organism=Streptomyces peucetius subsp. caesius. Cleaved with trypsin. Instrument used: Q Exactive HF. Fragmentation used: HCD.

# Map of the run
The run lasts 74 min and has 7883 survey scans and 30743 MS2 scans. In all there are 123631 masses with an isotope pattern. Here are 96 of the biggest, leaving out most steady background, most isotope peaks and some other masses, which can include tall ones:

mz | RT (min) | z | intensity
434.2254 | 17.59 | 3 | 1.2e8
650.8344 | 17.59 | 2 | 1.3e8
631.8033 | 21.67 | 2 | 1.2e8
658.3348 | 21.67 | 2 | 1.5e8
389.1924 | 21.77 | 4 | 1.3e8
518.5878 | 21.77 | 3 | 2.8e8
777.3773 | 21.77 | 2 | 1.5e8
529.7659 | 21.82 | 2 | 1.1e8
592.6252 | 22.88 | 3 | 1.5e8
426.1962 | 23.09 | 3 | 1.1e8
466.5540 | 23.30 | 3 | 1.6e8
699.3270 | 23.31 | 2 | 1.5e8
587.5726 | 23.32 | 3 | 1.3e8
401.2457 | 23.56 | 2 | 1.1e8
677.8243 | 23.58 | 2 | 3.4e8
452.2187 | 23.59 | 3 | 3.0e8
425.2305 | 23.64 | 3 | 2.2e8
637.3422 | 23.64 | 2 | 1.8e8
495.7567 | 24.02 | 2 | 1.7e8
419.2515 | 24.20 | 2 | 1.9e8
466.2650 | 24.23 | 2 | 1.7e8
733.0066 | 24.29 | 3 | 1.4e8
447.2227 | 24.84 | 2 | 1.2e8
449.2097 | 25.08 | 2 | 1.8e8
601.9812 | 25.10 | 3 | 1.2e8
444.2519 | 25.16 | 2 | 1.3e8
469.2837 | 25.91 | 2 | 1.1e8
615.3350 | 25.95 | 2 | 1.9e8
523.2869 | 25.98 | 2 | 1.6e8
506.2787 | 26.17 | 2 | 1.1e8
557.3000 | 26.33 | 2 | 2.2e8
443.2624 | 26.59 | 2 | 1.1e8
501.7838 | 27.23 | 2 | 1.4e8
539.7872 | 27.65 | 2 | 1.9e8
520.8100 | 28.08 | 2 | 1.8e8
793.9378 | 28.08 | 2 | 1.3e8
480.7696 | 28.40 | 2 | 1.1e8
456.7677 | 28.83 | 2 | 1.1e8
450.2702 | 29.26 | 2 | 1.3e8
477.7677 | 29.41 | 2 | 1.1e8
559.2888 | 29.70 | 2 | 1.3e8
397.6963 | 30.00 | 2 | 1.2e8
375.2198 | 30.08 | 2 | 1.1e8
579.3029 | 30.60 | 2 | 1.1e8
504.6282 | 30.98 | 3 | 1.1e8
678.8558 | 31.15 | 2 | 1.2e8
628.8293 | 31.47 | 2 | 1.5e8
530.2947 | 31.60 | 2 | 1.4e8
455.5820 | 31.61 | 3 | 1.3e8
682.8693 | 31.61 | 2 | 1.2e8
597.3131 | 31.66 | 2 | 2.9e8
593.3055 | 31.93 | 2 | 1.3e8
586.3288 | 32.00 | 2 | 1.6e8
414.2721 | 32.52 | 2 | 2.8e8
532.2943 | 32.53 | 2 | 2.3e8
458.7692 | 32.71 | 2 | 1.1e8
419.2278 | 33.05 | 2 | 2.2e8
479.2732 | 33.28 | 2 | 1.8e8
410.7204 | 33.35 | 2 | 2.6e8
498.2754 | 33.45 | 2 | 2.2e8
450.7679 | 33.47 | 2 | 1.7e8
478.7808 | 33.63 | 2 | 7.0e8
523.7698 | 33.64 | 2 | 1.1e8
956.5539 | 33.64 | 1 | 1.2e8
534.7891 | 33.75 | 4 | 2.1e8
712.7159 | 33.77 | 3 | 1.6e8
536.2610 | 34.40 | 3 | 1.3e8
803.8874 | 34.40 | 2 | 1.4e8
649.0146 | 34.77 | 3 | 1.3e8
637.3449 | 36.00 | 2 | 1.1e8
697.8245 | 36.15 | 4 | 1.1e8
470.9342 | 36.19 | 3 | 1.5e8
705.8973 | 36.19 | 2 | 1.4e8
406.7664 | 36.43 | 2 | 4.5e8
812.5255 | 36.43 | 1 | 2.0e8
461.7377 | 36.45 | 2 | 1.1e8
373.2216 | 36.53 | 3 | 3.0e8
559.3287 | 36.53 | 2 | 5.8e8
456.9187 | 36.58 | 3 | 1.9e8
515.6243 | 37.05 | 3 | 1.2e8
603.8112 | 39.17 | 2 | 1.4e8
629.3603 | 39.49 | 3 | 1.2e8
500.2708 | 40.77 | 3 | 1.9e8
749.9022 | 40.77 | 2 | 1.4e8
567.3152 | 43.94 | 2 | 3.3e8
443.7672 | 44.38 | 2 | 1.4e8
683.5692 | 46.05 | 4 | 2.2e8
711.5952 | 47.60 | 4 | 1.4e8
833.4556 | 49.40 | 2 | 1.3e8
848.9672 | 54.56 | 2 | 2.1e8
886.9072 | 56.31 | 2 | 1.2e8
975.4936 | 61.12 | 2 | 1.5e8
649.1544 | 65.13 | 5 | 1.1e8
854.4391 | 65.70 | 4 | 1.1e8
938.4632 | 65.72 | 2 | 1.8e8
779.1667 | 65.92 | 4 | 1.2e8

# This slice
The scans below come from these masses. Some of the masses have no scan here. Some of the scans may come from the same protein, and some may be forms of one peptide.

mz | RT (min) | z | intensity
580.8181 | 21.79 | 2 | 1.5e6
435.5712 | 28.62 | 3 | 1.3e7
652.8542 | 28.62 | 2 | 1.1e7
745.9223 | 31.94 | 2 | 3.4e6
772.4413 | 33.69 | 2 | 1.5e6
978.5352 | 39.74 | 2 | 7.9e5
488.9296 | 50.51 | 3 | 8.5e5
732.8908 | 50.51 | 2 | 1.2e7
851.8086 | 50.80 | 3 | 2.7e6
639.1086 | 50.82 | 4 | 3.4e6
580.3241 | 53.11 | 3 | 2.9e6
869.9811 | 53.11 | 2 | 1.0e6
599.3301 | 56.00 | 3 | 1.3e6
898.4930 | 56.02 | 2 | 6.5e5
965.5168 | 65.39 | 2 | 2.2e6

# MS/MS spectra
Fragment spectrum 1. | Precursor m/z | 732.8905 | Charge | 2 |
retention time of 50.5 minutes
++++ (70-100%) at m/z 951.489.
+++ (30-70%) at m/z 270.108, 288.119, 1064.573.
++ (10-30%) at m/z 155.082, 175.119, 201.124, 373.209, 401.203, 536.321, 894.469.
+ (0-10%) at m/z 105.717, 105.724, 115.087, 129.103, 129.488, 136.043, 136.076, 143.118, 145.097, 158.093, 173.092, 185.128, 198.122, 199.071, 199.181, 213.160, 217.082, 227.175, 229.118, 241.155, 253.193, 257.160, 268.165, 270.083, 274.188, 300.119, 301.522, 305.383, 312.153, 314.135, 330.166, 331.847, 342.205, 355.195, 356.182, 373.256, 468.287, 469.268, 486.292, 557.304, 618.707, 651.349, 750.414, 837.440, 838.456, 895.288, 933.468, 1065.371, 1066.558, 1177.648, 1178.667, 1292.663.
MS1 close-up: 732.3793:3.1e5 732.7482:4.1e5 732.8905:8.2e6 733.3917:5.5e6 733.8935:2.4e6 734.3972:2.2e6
Proposed sequence: ATDLLGGSVDYVVR 99%
Source protein: Adenylosuccinate synthetase (purA, A0ABY6IC84)
Fragment matches: 951.489 y9, 288.119 b3, 270.108 b3-H2O, 1064.573 y10, 536.321 y4, 401.203 b4, 373.209 a4, 894.469 y8, 155.082 b2-H2O, 175.119 y1, 201.124 internal DL-CO, 330.166 internal TDL, 229.118 internal DL, 837.440 y7, 173.092 b2, 651.349 y5, 145.097 a2, 199.181 internal LL-CO, 750.414 y6, 274.188 y2, 373.256 y3, 217.082 internal TD, 199.071 internal TD-H2O, 342.205 internal DLL, 257.160 y2-NH3, 227.175 internal LL, 1177.648 y11, 136.076 immonium Y, 312.153 internal TDL-H2O, 158.093 y1-NH3

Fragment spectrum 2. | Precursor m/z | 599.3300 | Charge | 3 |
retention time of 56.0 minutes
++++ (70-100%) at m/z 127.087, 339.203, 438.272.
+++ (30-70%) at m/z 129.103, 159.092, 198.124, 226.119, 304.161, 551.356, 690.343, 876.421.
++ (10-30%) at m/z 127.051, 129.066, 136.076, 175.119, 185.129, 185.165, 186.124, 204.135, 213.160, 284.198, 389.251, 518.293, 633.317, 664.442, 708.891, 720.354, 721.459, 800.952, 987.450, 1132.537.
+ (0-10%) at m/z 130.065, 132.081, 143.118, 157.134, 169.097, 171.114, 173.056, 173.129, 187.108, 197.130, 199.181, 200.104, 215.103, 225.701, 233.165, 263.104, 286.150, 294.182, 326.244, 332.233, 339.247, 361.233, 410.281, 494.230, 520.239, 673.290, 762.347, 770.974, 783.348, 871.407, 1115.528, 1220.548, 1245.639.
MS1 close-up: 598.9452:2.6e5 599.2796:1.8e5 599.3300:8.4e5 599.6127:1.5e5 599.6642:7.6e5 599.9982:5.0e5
Proposed sequence: (+57.02)-PALVLLGAQWGDEGKGK 75%; alternatively none of these 25%
Source protein: Adenylosuccinate synthetase (purA, A0ABY6IC84), if the peptide is right
Fragment matches: 127.087 a1, 438.272 b4, 339.203 b3, 226.119 b2, 159.092 immonium W, 551.356 b5, 690.343 y7, 876.421 y8, 129.103 y1-H2O, 198.124 a2, 1132.537 y11, 213.160 internal LV, 518.293 y5, 186.124 y2-H2O, 204.135 y2, 987.450 y9-NH3, 284.198 internal ALV, 633.317 y6, 389.251 y4, 185.129 internal AL, 664.442 b6, 185.165 internal LV-CO, 129.066 internal GA, 721.459 b7, 173.056 internal GD, 187.108 y2-NH3, 1245.639 y12, 157.134 internal AL-CO, 171.114 internal LG, 494.230 y9-NH3 2+, 143.118 internal LG-CO, 326.244 internal LVL, 200.104 internal AQ, 1115.528 y11-NH3, 332.233 y3

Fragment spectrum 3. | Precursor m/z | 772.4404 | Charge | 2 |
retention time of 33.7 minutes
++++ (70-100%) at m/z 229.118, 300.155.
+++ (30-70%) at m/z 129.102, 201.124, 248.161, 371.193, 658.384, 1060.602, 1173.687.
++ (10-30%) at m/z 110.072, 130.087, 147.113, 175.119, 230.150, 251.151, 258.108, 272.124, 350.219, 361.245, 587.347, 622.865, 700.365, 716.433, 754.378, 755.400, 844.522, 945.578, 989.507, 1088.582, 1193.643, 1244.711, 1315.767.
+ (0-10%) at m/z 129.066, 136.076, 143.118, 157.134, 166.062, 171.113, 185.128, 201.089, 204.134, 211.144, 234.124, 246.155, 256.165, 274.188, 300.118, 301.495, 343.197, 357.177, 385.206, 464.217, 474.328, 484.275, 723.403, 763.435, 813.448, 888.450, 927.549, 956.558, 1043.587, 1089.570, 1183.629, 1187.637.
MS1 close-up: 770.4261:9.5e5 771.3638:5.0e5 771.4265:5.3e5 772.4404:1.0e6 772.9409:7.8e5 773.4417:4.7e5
Proposed sequence: VEAALDTKNQLLTK 99%
Source protein: Adenylosuccinate synthetase (purA, A0ABY6IC84)
Fragment matches: 229.118 b2, 300.155 b3, 201.124 a2, 248.161 y2, 129.102 y1-H2O, 1060.602 y9, 371.193 b4, 658.384 y12 2+, 1173.687 y10, 945.578 y8, 147.113 y1, 361.245 y3, 1315.767 y12, 716.433 y6, 272.124 internal EAA, 1244.711 y11, 130.087 y1-NH3, 230.150 y2-H2O, 844.522 y7, 622.865 y11 2+, 587.347 y10 2+, 474.328 y4, 185.128 internal AL, 763.435 precursor-H2O 2+, 256.165 internal AAL, 385.206 internal EAAL, 157.134 internal AL-CO, 201.089 internal EA, 1183.629 b11, 343.197 a4, 484.275 b5

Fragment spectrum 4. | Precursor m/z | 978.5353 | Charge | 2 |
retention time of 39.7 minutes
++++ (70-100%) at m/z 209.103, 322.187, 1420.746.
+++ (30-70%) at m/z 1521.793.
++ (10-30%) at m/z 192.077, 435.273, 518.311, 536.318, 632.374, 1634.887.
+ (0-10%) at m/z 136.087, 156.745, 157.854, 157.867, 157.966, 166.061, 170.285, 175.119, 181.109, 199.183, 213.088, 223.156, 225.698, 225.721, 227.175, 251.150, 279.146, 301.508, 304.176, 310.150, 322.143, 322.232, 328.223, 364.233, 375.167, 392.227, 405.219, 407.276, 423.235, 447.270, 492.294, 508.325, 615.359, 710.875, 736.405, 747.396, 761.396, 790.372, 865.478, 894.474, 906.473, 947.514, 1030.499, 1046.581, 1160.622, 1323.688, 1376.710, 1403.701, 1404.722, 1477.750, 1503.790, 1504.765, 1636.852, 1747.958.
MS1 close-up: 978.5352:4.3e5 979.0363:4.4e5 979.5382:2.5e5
Proposed sequence: AHLITPYNVTVDKVTER 70%; alternatively AHIITPYNVTVDKVTER 30%
I/L variants: identical fragment masses.
Source protein: Adenylosuccinate synthetase (purA, A0ABY6IC84)
Fragment matches for the leading candidate: 322.187 b3, 209.103 b2, 1420.746 y12, 1521.793 y13, 632.374 y5, 435.273 b4, 1634.887 y14, 518.311 b5-H2O, 536.318 b5, 1747.958 y15, 175.119 y1, 181.109 a2, 407.276 a4, 947.514 y8, 304.176 b3-H2O, 710.875 y12 2+, 251.150 internal HL, 1323.688 y11, 1403.701 y12-NH3, 364.233 internal HLI, 1160.622 y10, 508.325 a5, 223.156 internal HL-CO, 761.396 y13 2+, 747.396 y6, 1504.765 y13-NH3, 227.175 internal LI, 1503.790 y13-H2O, 1046.581 y9, 328.223 internal LIT, 375.167 internal PYN, 865.478 y15-H2O 2+, 199.183 internal LI-CO, 615.359 b6-H2O

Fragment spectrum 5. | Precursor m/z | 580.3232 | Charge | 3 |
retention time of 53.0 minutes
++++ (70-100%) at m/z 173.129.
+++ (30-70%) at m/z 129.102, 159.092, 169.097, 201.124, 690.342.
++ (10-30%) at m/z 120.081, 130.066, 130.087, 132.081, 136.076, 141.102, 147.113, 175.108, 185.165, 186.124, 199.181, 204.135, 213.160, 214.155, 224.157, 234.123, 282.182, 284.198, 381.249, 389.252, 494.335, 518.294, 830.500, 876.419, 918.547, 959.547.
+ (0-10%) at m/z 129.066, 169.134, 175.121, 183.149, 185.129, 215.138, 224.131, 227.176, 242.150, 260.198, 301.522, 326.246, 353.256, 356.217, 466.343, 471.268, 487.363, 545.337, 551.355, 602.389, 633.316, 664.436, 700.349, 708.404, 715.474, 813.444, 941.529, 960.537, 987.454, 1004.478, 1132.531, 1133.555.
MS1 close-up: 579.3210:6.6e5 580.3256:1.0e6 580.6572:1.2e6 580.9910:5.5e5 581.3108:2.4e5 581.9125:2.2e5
Proposed sequence: PALVLLGAQWGDEGKGK 99%
Source protein: Adenylosuccinate synthetase (purA, A0ABY6IC84)
Fragment matches: 159.092 immonium W, 129.102 y1-H2O, 169.097 b2, 690.342 y7, 282.182 b3, 141.102 a2, 876.419 y8, 494.335 b5, 381.249 b4, 147.113 y1, 186.124 y2-H2O, 389.252 y4, 518.294 y5, 284.198 internal ALV, 130.087 y1-NH3, 204.135 y2, 664.436 b7, 1132.531 y11, 353.256 a4, 242.150 internal LGA, 987.454 y9-NH3, 633.316 y6, 466.343 a5, 1004.478 y9, 326.246 internal LVL

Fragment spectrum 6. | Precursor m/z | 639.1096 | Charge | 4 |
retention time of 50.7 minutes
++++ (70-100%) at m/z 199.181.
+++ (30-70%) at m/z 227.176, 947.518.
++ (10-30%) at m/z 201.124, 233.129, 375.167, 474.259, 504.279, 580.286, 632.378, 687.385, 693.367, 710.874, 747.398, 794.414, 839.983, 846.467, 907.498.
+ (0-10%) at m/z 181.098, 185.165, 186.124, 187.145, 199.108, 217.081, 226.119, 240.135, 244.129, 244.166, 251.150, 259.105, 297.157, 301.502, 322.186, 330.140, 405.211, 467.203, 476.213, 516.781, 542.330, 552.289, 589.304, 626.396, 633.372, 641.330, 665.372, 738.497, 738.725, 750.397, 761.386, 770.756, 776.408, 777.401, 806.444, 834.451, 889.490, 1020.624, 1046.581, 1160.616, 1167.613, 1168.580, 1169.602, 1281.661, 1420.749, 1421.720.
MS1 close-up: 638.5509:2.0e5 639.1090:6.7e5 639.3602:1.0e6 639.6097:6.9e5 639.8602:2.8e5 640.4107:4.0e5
Proposed sequence: LLISGNAHLITPYNVTVDKVTER 70%; alternatively LLISGNAHIITPYNVTVDKVTER 25%
I/L variants: identical fragment masses.
Source protein: Adenylosuccinate synthetase (purA, A0ABY6IC84)
Fragment matches for the leading candidate: 199.181 a2, 947.518 y8, 227.176 b2, 632.378 y5, 747.398 y6, 846.467 y7, 375.167 internal PYN, 504.279 y4, 201.124 internal IS, 710.874 y12 2+, 474.259 y8 2+, 405.211 y3, 1160.616 y10, 806.444 b8, 776.408 y21 3+, 1046.581 y9, 199.108 internal TP, 181.098 internal TP-H2O, 761.386 y13 2+, 251.150 internal HL, 1420.749 y12, 476.213 internal TPYN, 738.725 y20 3+, 259.105 internal SGN, 330.140 internal SGNA, 244.129 y4-NH3 2+, 322.186 internal AHL

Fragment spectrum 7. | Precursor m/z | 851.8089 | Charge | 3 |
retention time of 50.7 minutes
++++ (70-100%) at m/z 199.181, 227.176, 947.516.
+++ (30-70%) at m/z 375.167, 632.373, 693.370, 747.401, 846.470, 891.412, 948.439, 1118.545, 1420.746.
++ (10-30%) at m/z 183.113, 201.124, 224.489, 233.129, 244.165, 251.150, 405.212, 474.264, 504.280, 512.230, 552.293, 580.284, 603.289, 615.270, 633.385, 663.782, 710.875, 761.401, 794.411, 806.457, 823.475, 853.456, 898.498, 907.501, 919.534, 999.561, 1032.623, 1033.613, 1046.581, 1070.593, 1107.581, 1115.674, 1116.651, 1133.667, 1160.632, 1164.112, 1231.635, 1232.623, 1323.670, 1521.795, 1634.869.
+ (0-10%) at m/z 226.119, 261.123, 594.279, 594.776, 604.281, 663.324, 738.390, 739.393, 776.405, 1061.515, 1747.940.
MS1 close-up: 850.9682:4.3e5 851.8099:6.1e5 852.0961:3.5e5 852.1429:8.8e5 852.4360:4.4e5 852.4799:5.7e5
Proposed sequence: LLISGNAHLITPYNVTVDKVTER 70%; alternatively LLISGNAHIITPYNVTVDKVTER 25%
I/L variants: identical fragment masses.
Source protein: Adenylosuccinate synthetase (purA, A0ABY6IC84)
Fragment matches for the leading candidate: 199.181 a2, 227.176 b2, 947.516 y8, 632.373 y5, 747.401 y6, 1420.746 y12, 846.470 y7, 375.167 internal PYN, 1133.667 b11, 806.457 b8, 1521.795 y13, 504.280 y4, 710.875 y12 2+, 1046.581 y9, 201.124 internal IS, 1032.623 b10, 919.534 b9, 1634.869 y14, 405.212 y3, 474.264 y8 2+, 1160.632 y10, 761.401 y13 2+, 1115.674 b11-H2O, 233.129 internal PY-CO, 1107.581 y20 2+, 1116.651 b11-NH3, 183.113 internal IS-H2O, 251.150 internal HL, 1164.112 y21 2+, 1747.940 y15, 261.123 internal PY

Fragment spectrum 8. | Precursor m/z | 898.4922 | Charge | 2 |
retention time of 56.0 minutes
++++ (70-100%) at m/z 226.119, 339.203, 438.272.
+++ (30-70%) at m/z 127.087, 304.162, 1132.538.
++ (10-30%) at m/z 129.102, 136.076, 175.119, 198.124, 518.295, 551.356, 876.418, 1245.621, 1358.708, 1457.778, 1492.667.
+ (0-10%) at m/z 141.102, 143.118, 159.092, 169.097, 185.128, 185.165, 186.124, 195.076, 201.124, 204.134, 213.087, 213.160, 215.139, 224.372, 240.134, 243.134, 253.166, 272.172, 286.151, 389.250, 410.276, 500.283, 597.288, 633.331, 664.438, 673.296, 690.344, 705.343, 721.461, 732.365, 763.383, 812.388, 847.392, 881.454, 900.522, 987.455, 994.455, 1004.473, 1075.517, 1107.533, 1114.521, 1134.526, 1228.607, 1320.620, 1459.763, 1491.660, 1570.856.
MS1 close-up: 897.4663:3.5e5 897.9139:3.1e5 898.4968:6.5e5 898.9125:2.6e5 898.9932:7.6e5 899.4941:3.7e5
Relative to scan 5, this peptide measures about 57.02 Da heavier. The peaks in common include that scan's y2, y4, y5, y7, y8, y9 and y11. Moved by the same mass: scan 5's b2 to 226.119, b3 to 339.203, b4 to 438.272, b5 to 551.356, b7 to 721.461.
Proposed sequence: (+57.02)-PALVLLGAQWGDEGKGK 70%; alternatively none of these 30%
Source protein: Adenylosuccinate synthetase (purA, A0ABY6IC84), if the peptide is right
Fragment matches: 339.203 b3, 226.119 b2, 438.272 b4, 127.087 a1, 1132.538 y11, 198.124 a2, 551.356 b5, 1245.621 y12, 1358.708 y13, 129.102 y1-H2O, 876.418 y8, 1457.778 y14, 518.295 y5, 1075.517 y10, 1570.856 y15, 690.344 y7, 389.250 y4, 987.455 y9-NH3, 186.124 y2-H2O, 204.134 y2, 410.276 a4, 185.165 internal LV-CO, 213.160 internal LV, 1004.473 y9, 500.283 y5-H2O, 159.092 immonium W, 664.438 b6, 721.461 b7, 1228.607 y12-NH3, 185.128 internal AL, 1114.521 y11-H2O

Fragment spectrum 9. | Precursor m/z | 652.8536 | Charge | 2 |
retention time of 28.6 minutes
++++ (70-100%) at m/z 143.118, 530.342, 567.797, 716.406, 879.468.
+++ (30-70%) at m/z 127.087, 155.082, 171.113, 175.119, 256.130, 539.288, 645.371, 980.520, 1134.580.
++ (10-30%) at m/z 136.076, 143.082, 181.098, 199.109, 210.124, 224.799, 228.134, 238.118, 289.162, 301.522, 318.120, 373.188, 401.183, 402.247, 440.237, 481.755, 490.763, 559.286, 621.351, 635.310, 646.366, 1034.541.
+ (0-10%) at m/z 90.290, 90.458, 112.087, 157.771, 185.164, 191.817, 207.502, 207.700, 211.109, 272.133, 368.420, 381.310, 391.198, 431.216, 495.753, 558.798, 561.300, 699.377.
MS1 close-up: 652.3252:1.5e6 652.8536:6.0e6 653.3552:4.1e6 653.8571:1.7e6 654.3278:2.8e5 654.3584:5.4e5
Proposed sequence: GIGPTYADKINR 99%
Source protein: Adenylosuccinate synthetase (purA, A0ABY6IC84)
Fragment matches: 716.406 y6, 567.797 y10 2+, 530.342 y4, 879.468 y7, 143.118 a2, 980.520 y8, 175.119 y1, 645.371 y5, 1134.580 y10, 127.087 internal GP-CO, 155.082 internal GP, 256.130 internal GPT, 539.288 y9 2+, 171.113 b2, 289.162 y2, 440.237 y7 2+, 238.118 internal GPT-H2O, 481.755 y8-H2O 2+, 490.763 y8 2+, 136.076 immonium Y, 402.247 y3, 559.286 y10-NH3 2+, 181.098 internal PT-H2O, 228.134 b3, 199.109 internal PT, 210.124 b3-H2O, 558.798 y10-H2O 2+, 112.087 immonium R-NH3, 272.133 y2-NH3, 699.377 y6-NH3

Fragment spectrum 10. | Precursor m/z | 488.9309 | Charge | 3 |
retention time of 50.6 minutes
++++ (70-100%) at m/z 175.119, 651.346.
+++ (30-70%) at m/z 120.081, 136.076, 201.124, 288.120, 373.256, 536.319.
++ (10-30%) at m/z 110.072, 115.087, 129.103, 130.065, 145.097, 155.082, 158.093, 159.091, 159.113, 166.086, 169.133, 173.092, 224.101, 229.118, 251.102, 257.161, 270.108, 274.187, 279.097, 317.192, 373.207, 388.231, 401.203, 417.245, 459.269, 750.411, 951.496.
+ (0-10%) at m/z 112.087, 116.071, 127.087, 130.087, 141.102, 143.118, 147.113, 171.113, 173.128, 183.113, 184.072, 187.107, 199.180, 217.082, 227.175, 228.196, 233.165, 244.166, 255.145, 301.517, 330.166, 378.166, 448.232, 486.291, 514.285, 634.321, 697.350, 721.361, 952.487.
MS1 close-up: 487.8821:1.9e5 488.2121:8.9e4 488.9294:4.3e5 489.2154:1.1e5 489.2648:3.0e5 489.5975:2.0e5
The same neutral mass as scan 1, at another charge and at about the same time. The peaks in common include that scan's b4, y1, y2, y3, y4, y5, y6 and y9.
Proposed sequence: ATDLLGGSVDYVVR 99%
Source protein: Adenylosuccinate synthetase (purA, A0ABY6IC84)
Fragment matches: 651.346 y5, 175.119 y1, 536.319 y4, 373.256 y3, 136.076 immonium Y, 288.120 b3, 201.124 internal DL-CO, 274.187 y2, 270.108 b3-H2O, 257.161 y2-NH3, 951.496 y9, 251.102 internal DY-CO, 158.093 y1-NH3, 401.203 b4, 145.097 a2, 229.118 internal DL, 155.082 b2-H2O, 173.092 b2, 159.113 internal SV-CO, 279.097 internal DY, 373.207 a4, 750.411 y6, 378.166 internal VDY, 112.087 immonium R-NH3, 330.166 internal TDL, 697.350 b8-H2O, 143.118 internal LG-CO, 634.321 y5-NH3, 199.180 internal LL-CO, 187.107 internal SV, 217.082 internal TD, 514.285 b5, 486.291 a5, 171.113 internal LG, 227.175 internal LL

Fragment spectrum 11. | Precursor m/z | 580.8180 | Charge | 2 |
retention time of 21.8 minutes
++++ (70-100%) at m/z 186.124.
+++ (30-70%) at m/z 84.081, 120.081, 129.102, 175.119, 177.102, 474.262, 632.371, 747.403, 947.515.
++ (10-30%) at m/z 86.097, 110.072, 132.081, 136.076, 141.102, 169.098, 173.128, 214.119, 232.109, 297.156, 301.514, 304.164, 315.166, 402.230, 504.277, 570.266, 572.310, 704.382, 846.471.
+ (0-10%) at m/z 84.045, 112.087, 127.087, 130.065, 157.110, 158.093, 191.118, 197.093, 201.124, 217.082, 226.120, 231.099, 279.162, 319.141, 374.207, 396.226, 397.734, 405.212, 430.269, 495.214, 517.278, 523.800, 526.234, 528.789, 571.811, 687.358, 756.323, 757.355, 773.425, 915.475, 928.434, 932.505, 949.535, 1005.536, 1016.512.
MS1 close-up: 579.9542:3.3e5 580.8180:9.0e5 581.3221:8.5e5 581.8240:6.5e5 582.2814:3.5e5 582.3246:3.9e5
Proposed sequence: NVTVDKVTER 99%
Source protein: Adenylosuccinate synthetase (purA, A0ABY6IC84)
Fragment matches: 186.124 a2, 947.515 y8, 175.119 y1, 84.081 immonium K-NH3, 747.403 y6, 474.262 y8 2+, 632.371 y5, 214.119 b2, 297.156 b3-H2O, 173.128 internal VT-CO, 846.471 y7, 504.277 y4, 572.310 precursor-NH3 2+, 315.166 b3, 304.164 y2, 201.124 internal VT, 405.212 y3, 112.087 immonium R-NH3, 523.800 y9 2+, 158.093 y1-NH3, 374.207 y6 2+, 84.045 immonium E-H2O, 231.099 internal TE, 157.110 y1-H2O, 197.093 b2-NH3, 396.226 b4-H2O, 571.811 precursor-H2O 2+

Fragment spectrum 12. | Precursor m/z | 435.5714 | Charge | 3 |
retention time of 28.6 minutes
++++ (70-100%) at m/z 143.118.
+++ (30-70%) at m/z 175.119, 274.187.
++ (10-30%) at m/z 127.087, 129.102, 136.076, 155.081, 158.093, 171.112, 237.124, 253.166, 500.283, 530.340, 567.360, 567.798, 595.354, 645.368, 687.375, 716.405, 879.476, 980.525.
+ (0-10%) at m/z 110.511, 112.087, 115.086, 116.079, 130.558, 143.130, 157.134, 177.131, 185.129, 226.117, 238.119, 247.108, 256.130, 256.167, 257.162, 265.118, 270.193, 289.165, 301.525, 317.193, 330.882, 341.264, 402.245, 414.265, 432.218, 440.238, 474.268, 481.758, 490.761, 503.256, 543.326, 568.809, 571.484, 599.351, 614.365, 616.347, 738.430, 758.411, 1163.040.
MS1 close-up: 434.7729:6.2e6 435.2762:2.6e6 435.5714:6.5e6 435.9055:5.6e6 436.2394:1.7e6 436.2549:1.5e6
Same neutral mass as scan 9, at another charge and at about the same time. The peaks in common include that scan's y4, y5, y6, y7, y7 2+, y8, y8 2+ and y10 2+.
Proposed sequence: GIGPTYADKINR 99%
Source protein: Adenylosuccinate synthetase (purA, A0ABY6IC84)
Fragment matches: 143.118 a2, 175.119 y1, 716.405 y6, 127.087 internal GP-CO, 645.368 y5, 879.476 y7, 567.798 y10 2+, 530.340 y4, 980.525 y8, 171.112 b2, 136.076 immonium Y, 155.081 internal GP, 158.093 y1-NH3, 237.124 internal TY-CO, 481.758 y8-H2O 2+, 256.130 internal GPT, 112.087 immonium R-NH3, 402.245 y3, 257.162 y4-NH3 2+, 238.119 internal GPT-H2O, 490.761 y8 2+, 440.238 y7 2+, 289.165 y2, 247.108 internal TY-H2O, 265.118 internal TY

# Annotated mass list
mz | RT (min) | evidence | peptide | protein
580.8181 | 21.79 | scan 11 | NVTVDKVTER | purA
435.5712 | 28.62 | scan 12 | GIGPTYADKINR | purA
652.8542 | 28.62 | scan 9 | GIGPTYADKINR | purA
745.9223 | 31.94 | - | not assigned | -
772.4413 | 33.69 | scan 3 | VEAALDTKNQLLTK | purA
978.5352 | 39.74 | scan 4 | AHLITPYNVTVDKVTER (I or L uncertain) | purA
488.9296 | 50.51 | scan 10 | ATDLLGGSVDYVVR | purA
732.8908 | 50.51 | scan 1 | ATDLLGGSVDYVVR | purA
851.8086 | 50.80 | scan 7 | LLISGNAHLITPYNVTVDKVTER (I or L uncertain) | purA
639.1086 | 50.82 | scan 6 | LLISGNAHLITPYNVTVDKVTER (I or L uncertain) | purA
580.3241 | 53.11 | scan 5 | PALVLLGAQWGDEGKGK | purA
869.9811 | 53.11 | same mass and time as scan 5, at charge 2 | PALVLLGAQWGDEGKGK | purA
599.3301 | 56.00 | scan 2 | (+57.02)-PALVLLGAQWGDEGKGK (uncertain) | purA, if the peptide is right
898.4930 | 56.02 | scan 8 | (+57.02)-PALVLLGAQWGDEGKGK (uncertain) | purA, if the peptide is right
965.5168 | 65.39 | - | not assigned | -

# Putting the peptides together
- Scans 1, 3, 4, 5, 6, 7, 9, 10, 11 and 12: 7 peptides of Adenylosuccinate synthetase (purA, A0ABY6IC84). These scans cover residues 2-32, 96-118, 131-142 and 160-173 of its 427 residues. Scans 2 and 8 may belong here too.